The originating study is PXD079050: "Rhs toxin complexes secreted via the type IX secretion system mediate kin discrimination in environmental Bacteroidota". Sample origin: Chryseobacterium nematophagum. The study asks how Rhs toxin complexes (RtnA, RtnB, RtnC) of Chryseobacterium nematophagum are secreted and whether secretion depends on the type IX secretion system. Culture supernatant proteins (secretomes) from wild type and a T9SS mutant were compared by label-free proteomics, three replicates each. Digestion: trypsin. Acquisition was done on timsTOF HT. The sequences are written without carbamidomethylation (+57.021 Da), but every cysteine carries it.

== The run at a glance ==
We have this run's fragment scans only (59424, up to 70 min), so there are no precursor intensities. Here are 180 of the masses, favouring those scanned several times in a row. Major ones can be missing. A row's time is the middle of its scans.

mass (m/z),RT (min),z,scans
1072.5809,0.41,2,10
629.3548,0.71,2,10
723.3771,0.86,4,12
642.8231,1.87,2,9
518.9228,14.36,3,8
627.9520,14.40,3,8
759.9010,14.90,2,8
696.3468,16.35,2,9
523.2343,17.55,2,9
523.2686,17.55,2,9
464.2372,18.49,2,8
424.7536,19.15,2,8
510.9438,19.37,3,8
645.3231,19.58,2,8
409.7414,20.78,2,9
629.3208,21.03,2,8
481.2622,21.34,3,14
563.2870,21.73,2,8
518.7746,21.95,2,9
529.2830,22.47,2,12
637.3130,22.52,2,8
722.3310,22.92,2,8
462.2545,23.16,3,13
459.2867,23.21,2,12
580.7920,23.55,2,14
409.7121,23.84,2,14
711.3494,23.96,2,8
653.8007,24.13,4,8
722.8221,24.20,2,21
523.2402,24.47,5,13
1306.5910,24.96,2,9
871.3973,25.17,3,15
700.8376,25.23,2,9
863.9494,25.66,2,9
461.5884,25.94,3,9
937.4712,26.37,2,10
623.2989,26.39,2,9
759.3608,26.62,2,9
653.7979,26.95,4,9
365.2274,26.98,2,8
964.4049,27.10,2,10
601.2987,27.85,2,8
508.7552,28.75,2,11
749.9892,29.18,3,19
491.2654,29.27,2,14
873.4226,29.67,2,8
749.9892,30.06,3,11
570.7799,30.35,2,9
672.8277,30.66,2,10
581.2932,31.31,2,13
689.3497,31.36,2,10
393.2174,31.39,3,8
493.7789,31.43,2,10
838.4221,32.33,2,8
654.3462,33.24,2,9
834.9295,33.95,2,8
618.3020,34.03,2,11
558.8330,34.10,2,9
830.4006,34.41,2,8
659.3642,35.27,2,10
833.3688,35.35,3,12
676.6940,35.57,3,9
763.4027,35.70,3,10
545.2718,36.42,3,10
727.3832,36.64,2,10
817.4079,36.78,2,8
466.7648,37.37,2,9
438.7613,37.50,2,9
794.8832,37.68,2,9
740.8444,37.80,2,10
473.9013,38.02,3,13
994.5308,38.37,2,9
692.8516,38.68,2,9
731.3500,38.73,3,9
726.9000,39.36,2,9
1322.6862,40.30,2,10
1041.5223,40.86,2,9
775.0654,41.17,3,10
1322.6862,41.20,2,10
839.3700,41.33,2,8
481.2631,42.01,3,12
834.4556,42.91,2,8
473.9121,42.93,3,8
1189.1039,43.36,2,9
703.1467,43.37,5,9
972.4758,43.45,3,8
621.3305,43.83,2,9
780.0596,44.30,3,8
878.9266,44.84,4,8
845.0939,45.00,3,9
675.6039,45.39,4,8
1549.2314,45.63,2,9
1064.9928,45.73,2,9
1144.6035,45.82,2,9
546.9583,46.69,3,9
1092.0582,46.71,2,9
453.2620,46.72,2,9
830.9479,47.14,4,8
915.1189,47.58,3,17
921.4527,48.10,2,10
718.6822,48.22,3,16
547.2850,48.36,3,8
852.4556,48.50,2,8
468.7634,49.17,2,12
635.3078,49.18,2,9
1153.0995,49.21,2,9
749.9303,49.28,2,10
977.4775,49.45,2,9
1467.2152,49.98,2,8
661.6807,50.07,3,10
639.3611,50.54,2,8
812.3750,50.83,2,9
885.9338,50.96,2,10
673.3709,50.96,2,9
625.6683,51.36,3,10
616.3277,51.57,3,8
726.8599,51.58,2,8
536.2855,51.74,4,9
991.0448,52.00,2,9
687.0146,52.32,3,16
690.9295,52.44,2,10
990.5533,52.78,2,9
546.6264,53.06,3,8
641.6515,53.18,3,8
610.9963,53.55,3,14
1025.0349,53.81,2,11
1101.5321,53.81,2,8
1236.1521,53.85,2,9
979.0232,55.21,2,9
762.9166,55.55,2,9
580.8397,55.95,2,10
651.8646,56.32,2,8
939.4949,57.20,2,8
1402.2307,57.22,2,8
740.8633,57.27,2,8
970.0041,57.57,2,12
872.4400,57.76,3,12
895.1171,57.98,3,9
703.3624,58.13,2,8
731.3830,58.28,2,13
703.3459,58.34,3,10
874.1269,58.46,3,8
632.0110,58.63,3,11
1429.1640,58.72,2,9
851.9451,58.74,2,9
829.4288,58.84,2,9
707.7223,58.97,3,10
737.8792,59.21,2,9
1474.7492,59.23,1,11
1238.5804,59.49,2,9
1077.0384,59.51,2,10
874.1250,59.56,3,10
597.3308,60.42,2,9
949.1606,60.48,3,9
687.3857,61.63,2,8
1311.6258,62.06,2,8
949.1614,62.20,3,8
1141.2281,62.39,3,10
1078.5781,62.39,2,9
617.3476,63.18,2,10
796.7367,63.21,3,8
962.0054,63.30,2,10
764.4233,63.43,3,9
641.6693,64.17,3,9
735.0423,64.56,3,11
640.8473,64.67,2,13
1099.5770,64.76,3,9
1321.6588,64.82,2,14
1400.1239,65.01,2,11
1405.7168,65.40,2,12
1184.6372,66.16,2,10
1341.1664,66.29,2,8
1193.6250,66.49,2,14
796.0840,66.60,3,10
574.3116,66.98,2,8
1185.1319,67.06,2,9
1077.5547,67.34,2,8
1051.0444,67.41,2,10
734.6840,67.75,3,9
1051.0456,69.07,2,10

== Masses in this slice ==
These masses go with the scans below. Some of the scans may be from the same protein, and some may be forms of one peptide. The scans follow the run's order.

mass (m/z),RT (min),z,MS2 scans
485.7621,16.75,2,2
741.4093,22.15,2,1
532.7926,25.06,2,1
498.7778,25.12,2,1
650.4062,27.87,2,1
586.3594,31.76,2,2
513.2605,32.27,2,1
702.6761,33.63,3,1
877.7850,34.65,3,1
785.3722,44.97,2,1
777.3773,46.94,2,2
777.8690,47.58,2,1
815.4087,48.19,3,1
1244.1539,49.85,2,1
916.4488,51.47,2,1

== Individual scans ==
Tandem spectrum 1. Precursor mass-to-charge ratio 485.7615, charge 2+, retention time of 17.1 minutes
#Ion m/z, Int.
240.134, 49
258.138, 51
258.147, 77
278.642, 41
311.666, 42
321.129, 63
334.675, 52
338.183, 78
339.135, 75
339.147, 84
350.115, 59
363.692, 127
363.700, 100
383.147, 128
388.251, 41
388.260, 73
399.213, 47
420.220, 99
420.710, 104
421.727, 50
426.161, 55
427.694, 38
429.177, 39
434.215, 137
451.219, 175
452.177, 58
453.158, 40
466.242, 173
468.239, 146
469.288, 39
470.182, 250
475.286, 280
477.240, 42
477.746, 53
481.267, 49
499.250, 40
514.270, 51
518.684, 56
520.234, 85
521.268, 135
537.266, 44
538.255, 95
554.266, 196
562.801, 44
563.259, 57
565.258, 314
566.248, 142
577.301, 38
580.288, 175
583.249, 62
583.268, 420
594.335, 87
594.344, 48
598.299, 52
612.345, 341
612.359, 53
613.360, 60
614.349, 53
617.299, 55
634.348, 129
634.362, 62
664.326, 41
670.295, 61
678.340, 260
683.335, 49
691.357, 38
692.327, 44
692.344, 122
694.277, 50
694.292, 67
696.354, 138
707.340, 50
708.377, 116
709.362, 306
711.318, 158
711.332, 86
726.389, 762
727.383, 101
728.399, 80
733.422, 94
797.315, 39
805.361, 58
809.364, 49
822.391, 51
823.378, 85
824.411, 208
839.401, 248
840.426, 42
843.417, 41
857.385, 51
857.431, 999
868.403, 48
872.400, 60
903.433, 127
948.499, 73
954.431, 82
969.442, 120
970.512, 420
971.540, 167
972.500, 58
Marked peaks:
m/z 388.260: y3
m/z 475.286: y4
m/z 612.345: y5
m/z 726.389: y6
m/z 363.700: y6 2+
m/z 857.431: y7
m/z 583.268: b5
m/z 696.354: b6
m/z 824.411: b7
m/z 258.147: y2-NH3
m/z 594.335: y5-H2O
m/z 708.377: y6-H2O
m/z 709.362: y6-NH3
m/z 420.220: y7-H2O 2+
m/z 420.710: y7-NH3 2+
m/z 565.258: b5-H2O
m/z 566.248: b5-NH3
m/z 678.340: b6-H2O
m/z 477.240: prec-NH3 2+
m/z 970.512: prec
m/z 338.183: int(HSI)
m/z 466.242: int(HSIQ)
m/z 470.182: int(MNHS)
Best candidate: IMNHSIQK
Probability: 99%
Other contenders: none close
Source protein: DUF2520 domain-containing protein (D1632_02065, A0A3M7LFB7)

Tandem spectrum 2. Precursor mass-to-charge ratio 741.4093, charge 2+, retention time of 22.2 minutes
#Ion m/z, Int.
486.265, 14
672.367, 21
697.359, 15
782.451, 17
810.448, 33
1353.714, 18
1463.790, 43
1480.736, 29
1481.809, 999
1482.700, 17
Marked peaks:
m/z 672.367: y6
m/z 486.265: b4
m/z 697.359: b6
m/z 810.448: b7
m/z 782.451: a7
m/z 1481.809: prec
Best candidate: SRELPNLPQDGKK
Probability: 90%
Other contenders: none close
Source protein: Dihydrolipoyl dehydrogenase (lpdA, A0A3M7LA73)

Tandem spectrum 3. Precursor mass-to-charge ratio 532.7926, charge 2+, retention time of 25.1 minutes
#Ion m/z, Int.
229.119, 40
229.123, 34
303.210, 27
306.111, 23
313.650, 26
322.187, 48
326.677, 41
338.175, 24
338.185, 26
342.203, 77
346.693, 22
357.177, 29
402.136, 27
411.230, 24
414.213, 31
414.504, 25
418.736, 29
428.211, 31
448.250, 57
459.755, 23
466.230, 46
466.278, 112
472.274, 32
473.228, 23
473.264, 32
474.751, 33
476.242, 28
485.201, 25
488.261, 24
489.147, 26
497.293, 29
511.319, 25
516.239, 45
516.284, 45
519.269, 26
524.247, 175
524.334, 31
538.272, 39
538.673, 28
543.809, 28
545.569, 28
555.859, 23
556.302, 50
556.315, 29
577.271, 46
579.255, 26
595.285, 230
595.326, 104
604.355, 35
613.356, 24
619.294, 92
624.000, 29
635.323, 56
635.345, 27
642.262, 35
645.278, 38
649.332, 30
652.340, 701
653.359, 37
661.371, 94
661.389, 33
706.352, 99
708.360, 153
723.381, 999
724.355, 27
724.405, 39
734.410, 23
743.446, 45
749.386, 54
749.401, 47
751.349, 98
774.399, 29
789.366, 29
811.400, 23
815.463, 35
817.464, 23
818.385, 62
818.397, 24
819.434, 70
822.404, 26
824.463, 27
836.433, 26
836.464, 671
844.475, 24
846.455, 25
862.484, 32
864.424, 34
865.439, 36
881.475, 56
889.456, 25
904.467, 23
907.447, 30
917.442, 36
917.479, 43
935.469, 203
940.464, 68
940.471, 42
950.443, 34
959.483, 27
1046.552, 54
Marked peaks:
m/z 303.210: y2
m/z 466.278: y3
m/z 595.326: y4
m/z 652.340: y5
m/z 326.677: y5 2+
m/z 723.381: y6
m/z 836.464: y7
m/z 418.736: y7 2+
m/z 229.119: b2
m/z 342.203: b3
m/z 635.323: y5-NH3
m/z 706.352: y6-NH3
m/z 819.434: y7-NH3
Best candidate: DILAGEYRK
Probability: 99%
Other contenders: none close
Source protein: DUF2520 domain-containing protein (D1632_02065, A0A3M7LFB7)

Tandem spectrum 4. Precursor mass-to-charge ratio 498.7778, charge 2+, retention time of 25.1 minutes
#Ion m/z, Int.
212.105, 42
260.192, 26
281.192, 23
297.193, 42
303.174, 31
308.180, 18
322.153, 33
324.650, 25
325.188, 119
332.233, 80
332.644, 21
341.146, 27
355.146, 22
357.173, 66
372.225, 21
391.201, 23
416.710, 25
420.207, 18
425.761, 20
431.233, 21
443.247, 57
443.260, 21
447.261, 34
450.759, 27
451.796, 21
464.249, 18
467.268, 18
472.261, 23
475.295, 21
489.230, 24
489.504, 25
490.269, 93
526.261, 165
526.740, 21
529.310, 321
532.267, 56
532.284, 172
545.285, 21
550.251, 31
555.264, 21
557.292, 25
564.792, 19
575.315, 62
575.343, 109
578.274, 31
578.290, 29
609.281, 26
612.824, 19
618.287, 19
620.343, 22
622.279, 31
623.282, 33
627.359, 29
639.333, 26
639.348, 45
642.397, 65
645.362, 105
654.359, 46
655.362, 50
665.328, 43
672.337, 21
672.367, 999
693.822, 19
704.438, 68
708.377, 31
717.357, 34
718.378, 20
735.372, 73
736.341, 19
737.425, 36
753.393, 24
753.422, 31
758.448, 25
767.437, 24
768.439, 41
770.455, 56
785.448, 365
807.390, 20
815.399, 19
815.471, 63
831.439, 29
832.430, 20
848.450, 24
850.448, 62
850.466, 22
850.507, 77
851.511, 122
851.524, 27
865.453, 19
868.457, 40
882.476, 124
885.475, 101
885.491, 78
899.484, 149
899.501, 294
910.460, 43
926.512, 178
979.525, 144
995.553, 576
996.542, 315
Marked peaks:
m/z 332.233: y3
m/z 447.261: y4
m/z 575.315: y5
m/z 672.367: y6
m/z 785.448: y7
m/z 899.501: y8
m/z 212.105: b2
m/z 325.188: b3
m/z 665.328: b6
m/z 850.448: b8
m/z 654.359: y6-H2O
m/z 767.437: y7-H2O
m/z 768.439: y7-NH3
m/z 882.476: y8-NH3
m/z 532.284: b5-H2O
m/z 832.430: b8-H2O
m/z 297.193: a3
m/z 490.269: prec-NH3 2+
m/z 341.146: int(PQD)
m/z 526.261: int(PQDGK)
Best candidate: PNLPQDGKK
Probability: 99%
Other contenders: none close
Source protein: Dihydrolipoyl dehydrogenase (lpdA, A0A3M7LA73)

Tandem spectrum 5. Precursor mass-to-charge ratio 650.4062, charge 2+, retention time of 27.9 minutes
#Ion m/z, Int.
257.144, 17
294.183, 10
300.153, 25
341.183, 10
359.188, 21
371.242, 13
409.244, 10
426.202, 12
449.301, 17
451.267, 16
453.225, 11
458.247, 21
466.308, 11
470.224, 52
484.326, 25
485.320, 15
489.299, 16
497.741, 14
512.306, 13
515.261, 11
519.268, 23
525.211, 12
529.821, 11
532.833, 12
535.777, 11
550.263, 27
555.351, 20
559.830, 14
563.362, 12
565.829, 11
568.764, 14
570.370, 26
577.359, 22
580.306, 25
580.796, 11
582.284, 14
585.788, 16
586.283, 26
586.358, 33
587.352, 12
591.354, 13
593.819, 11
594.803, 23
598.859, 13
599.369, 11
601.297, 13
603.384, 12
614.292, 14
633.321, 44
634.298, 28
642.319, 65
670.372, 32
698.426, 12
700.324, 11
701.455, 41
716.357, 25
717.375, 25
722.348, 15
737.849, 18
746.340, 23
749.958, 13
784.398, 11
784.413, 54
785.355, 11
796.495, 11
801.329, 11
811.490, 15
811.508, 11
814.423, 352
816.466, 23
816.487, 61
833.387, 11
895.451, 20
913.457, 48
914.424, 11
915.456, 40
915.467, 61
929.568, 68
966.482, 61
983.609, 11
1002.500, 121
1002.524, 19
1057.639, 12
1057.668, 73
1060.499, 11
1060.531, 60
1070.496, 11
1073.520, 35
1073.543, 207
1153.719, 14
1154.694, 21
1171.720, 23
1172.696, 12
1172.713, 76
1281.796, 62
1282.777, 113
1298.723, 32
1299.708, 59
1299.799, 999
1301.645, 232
Marked peaks:
m/z 489.299: y5
m/z 701.455: y7
m/z 816.487: y8
m/z 929.568: y9
m/z 1057.668: y10
m/z 1171.720: y11
m/z 586.358: y11 2+
m/z 371.242: b3
m/z 484.326: b4
m/z 698.426: b6
m/z 811.508: b7
m/z 1153.719: b11
m/z 577.359: b11 2+
m/z 359.188: y4-NH3
m/z 1154.694: y11-NH3
m/z 466.308: b4-H2O
m/z 532.833: b10-H2O 2+
m/z 1299.799: prec
Best candidate: KNKIDVILGTAK
Probability: 90%
Other contenders: none close
Source protein: Dihydrolipoyl dehydrogenase (lpdA, A0A3M7LA73)

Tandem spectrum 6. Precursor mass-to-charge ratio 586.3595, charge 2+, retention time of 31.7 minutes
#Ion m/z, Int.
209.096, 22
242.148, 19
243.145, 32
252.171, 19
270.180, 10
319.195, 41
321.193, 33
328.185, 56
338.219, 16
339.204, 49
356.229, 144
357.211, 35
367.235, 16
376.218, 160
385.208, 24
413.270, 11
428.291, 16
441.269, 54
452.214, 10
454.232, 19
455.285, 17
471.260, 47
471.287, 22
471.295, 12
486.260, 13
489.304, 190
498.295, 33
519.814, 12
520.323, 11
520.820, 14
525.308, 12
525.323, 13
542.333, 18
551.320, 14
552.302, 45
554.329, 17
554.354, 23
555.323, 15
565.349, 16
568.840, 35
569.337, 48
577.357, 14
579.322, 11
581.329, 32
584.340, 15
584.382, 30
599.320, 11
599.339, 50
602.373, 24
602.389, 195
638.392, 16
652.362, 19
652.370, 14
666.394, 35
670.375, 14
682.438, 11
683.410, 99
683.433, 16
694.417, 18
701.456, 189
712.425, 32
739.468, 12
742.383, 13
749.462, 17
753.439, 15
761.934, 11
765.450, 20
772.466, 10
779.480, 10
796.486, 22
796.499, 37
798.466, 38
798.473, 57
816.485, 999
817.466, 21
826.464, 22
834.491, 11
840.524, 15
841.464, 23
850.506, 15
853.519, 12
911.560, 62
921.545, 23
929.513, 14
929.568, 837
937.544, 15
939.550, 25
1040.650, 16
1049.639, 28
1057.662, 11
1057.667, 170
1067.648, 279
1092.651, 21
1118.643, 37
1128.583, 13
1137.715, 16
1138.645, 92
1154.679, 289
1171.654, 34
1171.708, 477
Against scan 5, the neutral mass is about 128.09 Da lighter. The peaks in common include scan 5's y5, y7, y8, y9 and y10. Shifted by that mass: scan 5's b3 to 243.145 (b2 here), b4 to 356.229 (b3 here), b7 to 683.410 (b6 here).
Marked peaks:
m/z 319.195: y3
m/z 376.218: y4
m/z 489.304: y5
m/z 602.389: y6
m/z 701.456: y7
m/z 816.485: y8
m/z 929.568: y9
m/z 1057.662: y10
m/z 243.145: b2
m/z 356.229: b3
m/z 471.260: b4
m/z 683.410: b6
m/z 796.486: b7
m/z 853.519: b8
m/z 471.295: y5-H2O
m/z 584.382: y6-H2O
m/z 798.473: y8-H2O
m/z 911.560: y9-H2O
m/z 1040.650: y10-NH3
m/z 520.323: y10-H2O 2+
m/z 520.820: y10-NH3 2+
m/z 338.219: b3-H2O
m/z 339.204: b3-NH3
m/z 454.232: b4-NH3
m/z 937.544: b9-NH3
m/z 577.357: prec-H2O 2+
m/z 1171.708: prec
m/z 328.185: int(IDV)
m/z 357.211: int(KID)
m/z 441.269: int(IDVI)
Best candidate: NKIDVILGTAK
Probability: 99%
Other contenders: none close
Source protein: Dihydrolipoyl dehydrogenase (lpdA, A0A3M7LA73)

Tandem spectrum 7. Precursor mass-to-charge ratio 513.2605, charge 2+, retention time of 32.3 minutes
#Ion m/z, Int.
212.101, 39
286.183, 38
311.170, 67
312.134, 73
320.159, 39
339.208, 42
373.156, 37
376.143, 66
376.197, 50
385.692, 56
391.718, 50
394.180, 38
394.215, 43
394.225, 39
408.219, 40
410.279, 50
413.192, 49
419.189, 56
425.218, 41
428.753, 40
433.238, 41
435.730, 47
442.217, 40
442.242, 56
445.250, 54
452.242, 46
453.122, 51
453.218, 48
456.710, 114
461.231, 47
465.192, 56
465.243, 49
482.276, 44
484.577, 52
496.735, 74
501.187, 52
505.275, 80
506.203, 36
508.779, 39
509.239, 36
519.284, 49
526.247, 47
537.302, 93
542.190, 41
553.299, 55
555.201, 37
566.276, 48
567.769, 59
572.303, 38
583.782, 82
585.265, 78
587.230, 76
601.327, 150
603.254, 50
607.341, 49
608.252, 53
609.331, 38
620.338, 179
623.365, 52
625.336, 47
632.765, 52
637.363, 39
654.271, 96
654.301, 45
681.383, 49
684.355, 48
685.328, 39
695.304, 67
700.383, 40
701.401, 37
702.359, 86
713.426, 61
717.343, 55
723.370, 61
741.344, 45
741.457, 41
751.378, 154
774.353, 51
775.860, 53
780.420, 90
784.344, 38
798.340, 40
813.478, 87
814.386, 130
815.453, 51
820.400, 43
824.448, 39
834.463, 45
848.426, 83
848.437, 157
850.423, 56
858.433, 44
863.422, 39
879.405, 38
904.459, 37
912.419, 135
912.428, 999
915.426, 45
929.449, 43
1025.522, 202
Marked peaks: nothing assigned
Best candidate: no confident match

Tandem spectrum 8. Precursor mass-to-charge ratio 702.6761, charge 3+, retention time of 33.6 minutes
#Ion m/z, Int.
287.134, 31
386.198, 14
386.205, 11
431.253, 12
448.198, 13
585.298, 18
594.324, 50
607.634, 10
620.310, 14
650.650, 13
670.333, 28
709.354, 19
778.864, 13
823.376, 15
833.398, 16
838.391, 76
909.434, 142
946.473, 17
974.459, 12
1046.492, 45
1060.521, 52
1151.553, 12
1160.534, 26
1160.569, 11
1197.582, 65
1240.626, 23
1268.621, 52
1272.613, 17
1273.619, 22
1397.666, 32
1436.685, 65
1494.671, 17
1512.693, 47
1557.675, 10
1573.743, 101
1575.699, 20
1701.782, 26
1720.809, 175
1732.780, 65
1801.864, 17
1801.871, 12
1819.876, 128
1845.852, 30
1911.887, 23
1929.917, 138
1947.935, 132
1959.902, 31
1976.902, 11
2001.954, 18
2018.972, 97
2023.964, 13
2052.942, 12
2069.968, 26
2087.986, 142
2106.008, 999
Marked peaks:
m/z 594.324: y5
m/z 709.354: y6
m/z 838.391: y7
m/z 909.434: y8
m/z 1046.492: y9
m/z 1160.534: y10
m/z 1273.619: y11
m/z 1436.685: y12
m/z 1573.743: y13
m/z 1720.809: y14
m/z 1819.876: y15
m/z 1947.935: y16
m/z 2018.972: y17
m/z 287.134: b3
m/z 386.205: b4
m/z 670.333: b6
m/z 833.398: b7
m/z 946.473: b8
m/z 1060.521: b9
m/z 1197.582: b10
m/z 1268.621: b11
m/z 1397.666: b12
m/z 1512.693: b13
m/z 1732.780: b15
m/z 1845.852: b16
m/z 1959.902: b17
m/z 778.864: y13-NH3 2+
m/z 1801.864: y15-H2O
m/z 1929.917: y16-H2O
m/z 2001.954: y17-NH3
m/z 1494.671: b13-H2O
m/z 1240.626: a11
m/z 2106.008: prec
m/z 448.198: int(FHY)
Best candidate: SAQVFHYINHAEDYGLNK
Probability: 99%
Other contenders: none close
Source protein: Dihydrolipoyl dehydrogenase (lpdA, A0A3M7LA73)

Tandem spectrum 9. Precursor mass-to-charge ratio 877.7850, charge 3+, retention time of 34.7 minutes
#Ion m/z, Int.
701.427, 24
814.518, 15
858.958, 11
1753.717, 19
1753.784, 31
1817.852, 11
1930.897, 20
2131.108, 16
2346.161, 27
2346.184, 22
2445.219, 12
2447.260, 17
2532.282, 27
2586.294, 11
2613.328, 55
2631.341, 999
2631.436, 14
Marked peaks:
m/z 701.427: y7
m/z 814.518: y8
m/z 2346.161: y22
m/z 2445.219: y23
m/z 2532.282: y24
m/z 1817.852: b17
m/z 1930.897: b18
m/z 2631.341: prec
Best candidate: VSVTDNDGKVTEYSANHIIIATGAR
Probability: 60%
Other contenders: none close
Source protein: Dihydrolipoyl dehydrogenase (lpdA, A0A3M7LA73), if the peptide is right

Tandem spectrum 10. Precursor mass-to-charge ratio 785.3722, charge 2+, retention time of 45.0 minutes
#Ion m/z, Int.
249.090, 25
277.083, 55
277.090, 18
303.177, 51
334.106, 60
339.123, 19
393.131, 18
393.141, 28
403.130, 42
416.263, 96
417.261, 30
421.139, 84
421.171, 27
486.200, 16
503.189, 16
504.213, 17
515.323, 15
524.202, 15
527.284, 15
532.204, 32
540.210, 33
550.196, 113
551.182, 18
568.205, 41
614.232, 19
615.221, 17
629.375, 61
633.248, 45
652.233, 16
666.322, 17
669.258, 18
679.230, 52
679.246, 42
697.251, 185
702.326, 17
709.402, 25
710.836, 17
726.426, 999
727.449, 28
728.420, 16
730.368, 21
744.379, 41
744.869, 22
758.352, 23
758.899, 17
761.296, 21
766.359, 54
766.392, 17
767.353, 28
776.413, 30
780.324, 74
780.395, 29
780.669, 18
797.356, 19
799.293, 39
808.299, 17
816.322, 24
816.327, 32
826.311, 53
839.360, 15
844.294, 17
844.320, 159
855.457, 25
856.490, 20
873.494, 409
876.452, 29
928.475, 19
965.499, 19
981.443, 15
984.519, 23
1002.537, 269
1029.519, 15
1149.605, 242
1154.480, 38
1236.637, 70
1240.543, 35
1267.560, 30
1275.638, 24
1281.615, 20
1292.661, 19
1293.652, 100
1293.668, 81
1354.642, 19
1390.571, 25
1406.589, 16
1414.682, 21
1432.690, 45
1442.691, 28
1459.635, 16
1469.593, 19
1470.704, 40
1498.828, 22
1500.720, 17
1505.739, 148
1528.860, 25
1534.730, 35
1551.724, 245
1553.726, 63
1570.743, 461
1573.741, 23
Marked peaks:
m/z 303.177: y2
m/z 416.263: y3
m/z 515.323: y4
m/z 629.375: y5
m/z 726.426: y6
m/z 873.494: y7
m/z 1002.537: y8
m/z 1149.605: y9
m/z 1236.637: y10
m/z 1293.652: y11
m/z 277.083: b2
m/z 334.106: b3
m/z 421.139: b4
m/z 568.205: b5
m/z 697.251: b6
m/z 844.320: b7
m/z 1154.480: b10
m/z 1267.560: b11
m/z 709.402: y6-NH3
m/z 984.519: y8-H2O
m/z 1275.638: y11-H2O
m/z 403.130: b4-H2O
m/z 504.213: b5-CH4SO
m/z 550.196: b5-H2O
m/z 633.248: b6-CH4SO
m/z 679.246: b6-H2O
m/z 780.324: b7-CH4SO
m/z 826.311: b7-H2O
m/z 249.090: a2
m/z 393.141: a4
m/z 540.210: a5
m/z 669.258: a6
m/z 816.322: a7
m/z 421.171: int(EGSF)
Best candidate: M[Oxidation]EGSFEFPNVIQR
Probability: 99%
Other contenders: none close
Source protein: Dihydrolipoyl dehydrogenase (lpdA, A0A3M7LA73)

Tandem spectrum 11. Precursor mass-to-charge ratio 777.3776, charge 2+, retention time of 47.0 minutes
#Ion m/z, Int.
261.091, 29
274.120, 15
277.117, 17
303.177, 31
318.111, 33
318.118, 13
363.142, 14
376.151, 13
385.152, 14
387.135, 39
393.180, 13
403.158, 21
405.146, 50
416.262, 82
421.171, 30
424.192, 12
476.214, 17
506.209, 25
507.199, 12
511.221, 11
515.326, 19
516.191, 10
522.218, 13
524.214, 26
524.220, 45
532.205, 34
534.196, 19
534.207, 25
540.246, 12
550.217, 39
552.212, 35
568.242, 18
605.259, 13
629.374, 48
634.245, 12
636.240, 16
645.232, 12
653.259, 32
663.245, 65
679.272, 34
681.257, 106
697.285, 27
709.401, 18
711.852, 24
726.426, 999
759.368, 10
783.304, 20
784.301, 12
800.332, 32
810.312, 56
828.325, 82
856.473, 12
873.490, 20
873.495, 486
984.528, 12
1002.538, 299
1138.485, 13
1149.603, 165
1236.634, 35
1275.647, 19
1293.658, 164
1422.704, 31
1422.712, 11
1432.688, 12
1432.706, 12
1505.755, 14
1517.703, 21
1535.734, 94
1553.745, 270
Compared with scan 10, this peptide measures about 15.99 Da lighter. Recurring here: scan 10's y4, y5, y6, y7, y8, y9, y10 and y11. Moved by the same mass: scan 10's b2 to 261.091, b3 to 318.111, b4 to 405.146, b5 to 552.212, b6 to 681.257.
Marked peaks:
m/z 303.177: y2
m/z 416.262: y3
m/z 515.326: y4
m/z 629.374: y5
m/z 726.426: y6
m/z 873.495: y7
m/z 1002.538: y8
m/z 1149.603: y9
m/z 1236.634: y10
m/z 1293.658: y11
m/z 1422.704: y12
m/z 711.852: y12 2+
m/z 261.091: b2
m/z 318.111: b3
m/z 405.146: b4
m/z 552.212: b5
m/z 681.257: b6
m/z 828.325: b7
m/z 1138.485: b10
m/z 709.401: y6-NH3
m/z 856.473: y7-NH3
m/z 984.528: y8-H2O
m/z 1275.647: y11-H2O
m/z 387.135: b4-H2O
m/z 534.207: b5-H2O
m/z 663.245: b6-H2O
m/z 810.312: b7-H2O
m/z 524.220: a5
m/z 653.259: a6
m/z 800.332: a7
m/z 1553.745: prec
m/z 277.117: int(FE)
m/z 421.171: int(EGSF)
m/z 511.221: int(SFEF)
Best candidate: MEGSFEFPNVIQR
Probability: 99%
Other contenders: none close
Source protein: Dihydrolipoyl dehydrogenase (lpdA, A0A3M7LA73)

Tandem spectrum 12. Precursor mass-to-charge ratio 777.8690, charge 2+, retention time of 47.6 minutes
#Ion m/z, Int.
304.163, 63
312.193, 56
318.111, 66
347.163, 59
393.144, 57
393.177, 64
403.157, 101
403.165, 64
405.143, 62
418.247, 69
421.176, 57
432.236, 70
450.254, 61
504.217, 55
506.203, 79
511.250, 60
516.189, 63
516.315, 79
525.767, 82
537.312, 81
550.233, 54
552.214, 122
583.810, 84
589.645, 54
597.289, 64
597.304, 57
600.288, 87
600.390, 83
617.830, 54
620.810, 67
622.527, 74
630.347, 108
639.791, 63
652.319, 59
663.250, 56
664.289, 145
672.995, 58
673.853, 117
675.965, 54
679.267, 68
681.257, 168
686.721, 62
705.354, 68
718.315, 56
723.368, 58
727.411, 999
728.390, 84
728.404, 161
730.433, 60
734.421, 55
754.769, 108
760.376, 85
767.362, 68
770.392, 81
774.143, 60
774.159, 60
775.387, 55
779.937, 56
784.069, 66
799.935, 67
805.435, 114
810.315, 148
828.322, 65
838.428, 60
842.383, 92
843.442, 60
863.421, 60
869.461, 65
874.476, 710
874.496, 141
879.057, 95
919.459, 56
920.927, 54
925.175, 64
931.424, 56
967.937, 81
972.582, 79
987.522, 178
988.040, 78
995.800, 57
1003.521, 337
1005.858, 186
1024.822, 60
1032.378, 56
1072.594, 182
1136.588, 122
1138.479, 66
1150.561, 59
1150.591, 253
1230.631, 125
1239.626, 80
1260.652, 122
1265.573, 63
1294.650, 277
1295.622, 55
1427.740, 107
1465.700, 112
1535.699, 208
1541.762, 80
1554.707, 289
Relative to scan 11, the neutral mass is about 0.98 Da heavier. Recurring here: scan 11's b3, b4, b5, b6, b7 and b10. Shifted by that mass: scan 11's y2 to 304.163, y4 to 516.315, y5 to 630.347, y6 to 727.411, y7 to 874.476.
Marked peaks:
m/z 304.163: y2
m/z 516.315: y4
m/z 630.347: y5
m/z 727.411: y6
m/z 874.476: y7
m/z 1003.521: y8
m/z 1150.591: y9
m/z 1294.650: y11
m/z 318.111: b3
m/z 405.143: b4
m/z 552.214: b5
m/z 681.257: b6
m/z 828.322: b7
m/z 1138.479: b10
m/z 663.250: b6-H2O
m/z 810.315: b7-H2O
Best candidate: MEGSFEFPNVIQ[Deamidated]R
Probability: 98%
Other contenders: none close
Source protein: Dihydrolipoyl dehydrogenase (lpdA, A0A3M7LA73)

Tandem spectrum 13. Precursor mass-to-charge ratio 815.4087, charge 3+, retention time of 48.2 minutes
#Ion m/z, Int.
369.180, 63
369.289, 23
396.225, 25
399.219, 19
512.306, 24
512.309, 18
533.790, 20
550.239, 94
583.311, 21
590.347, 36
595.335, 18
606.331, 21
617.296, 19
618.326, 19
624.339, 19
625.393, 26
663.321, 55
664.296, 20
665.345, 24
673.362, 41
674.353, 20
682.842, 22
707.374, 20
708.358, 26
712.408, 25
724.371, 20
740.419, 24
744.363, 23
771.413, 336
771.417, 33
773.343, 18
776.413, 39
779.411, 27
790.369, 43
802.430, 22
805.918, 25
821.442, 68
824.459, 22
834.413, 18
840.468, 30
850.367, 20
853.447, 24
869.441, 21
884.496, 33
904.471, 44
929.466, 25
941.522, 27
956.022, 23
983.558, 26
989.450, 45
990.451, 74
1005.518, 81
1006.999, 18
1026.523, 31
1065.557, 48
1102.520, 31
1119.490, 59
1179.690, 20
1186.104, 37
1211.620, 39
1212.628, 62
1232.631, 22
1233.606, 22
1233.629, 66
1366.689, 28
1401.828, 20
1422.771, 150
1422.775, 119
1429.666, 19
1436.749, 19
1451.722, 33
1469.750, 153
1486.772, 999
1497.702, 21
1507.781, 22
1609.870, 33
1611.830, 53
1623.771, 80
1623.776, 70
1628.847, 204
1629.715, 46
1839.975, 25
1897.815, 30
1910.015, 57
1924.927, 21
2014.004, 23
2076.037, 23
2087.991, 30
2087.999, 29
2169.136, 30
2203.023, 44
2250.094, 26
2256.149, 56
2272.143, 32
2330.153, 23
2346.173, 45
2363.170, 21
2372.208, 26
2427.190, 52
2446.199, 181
Marked peaks:
m/z 790.369: y6
m/z 990.451: y8
m/z 1119.490: y9
m/z 1623.771: y13
m/z 1924.927: y16
m/z 2087.991: y17
m/z 2203.023: y18
m/z 708.358: b6
m/z 821.442: b7
m/z 1065.557: b9
m/z 1212.628: b10
m/z 773.343: y6-NH3
m/z 1436.749: b12-H2O
m/z 1507.781: b13-H2O
Best candidate: KLDYSTIPFFIEAENEEDKR
Probability: 90%
Other contenders: none close
Source protein: DUF2520 domain-containing protein (D1632_02065, A0A3M7LFB7)
Another precursor seems to contribute: IIGIDLGTTNSCVAVMEGKDPVVIPNAEGKR (4+, m/z 814.18): b5 512.309, b6 625.393, y6 674.353, y7 771.413, y8 884.496, y9 983.558, y11 1179.690, y18 1910.015, y21 2256.149

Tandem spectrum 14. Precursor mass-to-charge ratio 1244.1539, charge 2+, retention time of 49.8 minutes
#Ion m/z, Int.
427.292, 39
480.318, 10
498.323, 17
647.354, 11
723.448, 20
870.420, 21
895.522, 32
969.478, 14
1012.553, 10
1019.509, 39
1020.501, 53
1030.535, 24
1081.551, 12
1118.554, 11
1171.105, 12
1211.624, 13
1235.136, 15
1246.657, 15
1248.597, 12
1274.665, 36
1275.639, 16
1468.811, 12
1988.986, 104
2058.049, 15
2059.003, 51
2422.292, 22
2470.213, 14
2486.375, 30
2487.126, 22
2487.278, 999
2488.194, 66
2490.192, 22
Marked peaks:
m/z 1248.597: y10
m/z 1012.553: b9
m/z 1171.105: b21 2+
m/z 1235.136: prec-H2O 2+
m/z 2487.278: prec
Best candidate: TAIIEKENLGGICLNWGCIPTK
Probability: 60%
Other contenders: none close
Source protein: Dihydrolipoyl dehydrogenase (lpdA, A0A3M7LA73), if the peptide is right
Another precursor seems to contribute: TLIVAPQTAGCVGVVPM[Oxidation]QCLQVK (2+, m/z 1243.16): b4 427.292, y5 647.354, b9 895.522, y11 1274.665, y19 2059.003

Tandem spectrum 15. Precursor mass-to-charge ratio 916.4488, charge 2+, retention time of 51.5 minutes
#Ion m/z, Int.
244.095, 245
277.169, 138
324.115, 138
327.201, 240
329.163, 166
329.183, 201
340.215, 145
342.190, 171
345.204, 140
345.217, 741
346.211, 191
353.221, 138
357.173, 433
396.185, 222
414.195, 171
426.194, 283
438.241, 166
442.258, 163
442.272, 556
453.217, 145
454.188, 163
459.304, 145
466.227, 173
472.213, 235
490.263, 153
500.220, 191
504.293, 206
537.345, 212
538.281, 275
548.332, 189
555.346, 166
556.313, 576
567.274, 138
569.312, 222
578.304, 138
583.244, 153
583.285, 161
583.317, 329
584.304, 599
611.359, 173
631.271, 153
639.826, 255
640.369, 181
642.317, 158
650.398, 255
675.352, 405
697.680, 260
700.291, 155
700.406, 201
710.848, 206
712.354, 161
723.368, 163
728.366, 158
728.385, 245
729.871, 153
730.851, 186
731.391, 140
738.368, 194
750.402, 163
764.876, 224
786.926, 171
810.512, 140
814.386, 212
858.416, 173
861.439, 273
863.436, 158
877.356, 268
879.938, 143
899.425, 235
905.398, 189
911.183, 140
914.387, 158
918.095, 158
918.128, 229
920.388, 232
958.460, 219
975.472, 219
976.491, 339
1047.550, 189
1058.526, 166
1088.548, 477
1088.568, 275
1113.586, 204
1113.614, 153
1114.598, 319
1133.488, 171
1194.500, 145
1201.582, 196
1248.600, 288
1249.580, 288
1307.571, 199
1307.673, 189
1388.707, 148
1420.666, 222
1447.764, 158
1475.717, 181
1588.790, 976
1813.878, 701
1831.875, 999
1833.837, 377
Marked peaks:
m/z 345.217: y3
m/z 675.352: y6
m/z 861.439: y7
m/z 975.472: y8
m/z 1088.548: y9
m/z 1248.600: y10
m/z 1475.717: y13
m/z 738.368: y13 2+
m/z 1588.790: y14
m/z 244.095: b2
m/z 357.173: b3
m/z 414.195: b4
m/z 584.304: b6
m/z 327.201: y3-H2O
m/z 958.460: y8-NH3
m/z 396.185: b4-H2O
m/z 453.217: b5-H2O
m/z 454.188: b5-NH3
m/z 567.274: b6-NH3
m/z 329.183: a3
m/z 556.313: a6
Best candidate: ENLGGICLNWGCIPTK
Probability: 98%
Other contenders: none close
Source protein: Dihydrolipoyl dehydrogenase (lpdA, A0A3M7LA73)

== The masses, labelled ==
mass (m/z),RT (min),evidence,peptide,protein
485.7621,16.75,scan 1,IMNHSIQK,DUF2520 domain-containing protein (A0A3M7LFB7)
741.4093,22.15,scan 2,SRELPNLPQDGKK,lpdA
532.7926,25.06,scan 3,DILAGEYRK,DUF2520 domain-containing protein (A0A3M7LFB7)
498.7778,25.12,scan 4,PNLPQDGKK,lpdA
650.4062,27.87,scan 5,KNKIDVILGTAK,lpdA
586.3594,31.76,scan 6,NKIDVILGTAK,lpdA
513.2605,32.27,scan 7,no label,-
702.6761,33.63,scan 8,SAQVFHYINHAEDYGLNK,lpdA
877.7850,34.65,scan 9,VSVTDNDGKVTEYSANHIIIATGAR (uncertain),"lpdA, if the peptide is right"
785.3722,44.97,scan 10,M[Oxidation]EGSFEFPNVIQR,lpdA
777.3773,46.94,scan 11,MEGSFEFPNVIQR,lpdA
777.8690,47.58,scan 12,MEGSFEFPNVIQ[Deamidated]R,lpdA
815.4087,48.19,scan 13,KLDYSTIPFFIEAENEEDKR,DUF2520 domain-containing protein (A0A3M7LFB7)
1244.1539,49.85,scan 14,TAIIEKENLGGICLNWGCIPTK (uncertain),"lpdA, if the peptide is right"
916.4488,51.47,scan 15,ENLGGICLNWGCIPTK,lpdA

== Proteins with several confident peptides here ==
- Scans 1, 3 and 13: 3 peptides of DUF2520 domain-containing protein (D1632_02065, A0A3M7LFB7). These scans cover residues 92-100, 114-133 and 238-245 of its 249 residues.
- Scans 2, 4, 5, 6, 8, 10, 11, 12 and 15: 7 peptides of Dihydrolipoyl dehydrogenase (lpdA, A0A3M7LA73). These scans cover residues 34-49, 54-84, 102-113 and 145-157 of its 462 residues. Scans 9 and 14 may belong here too.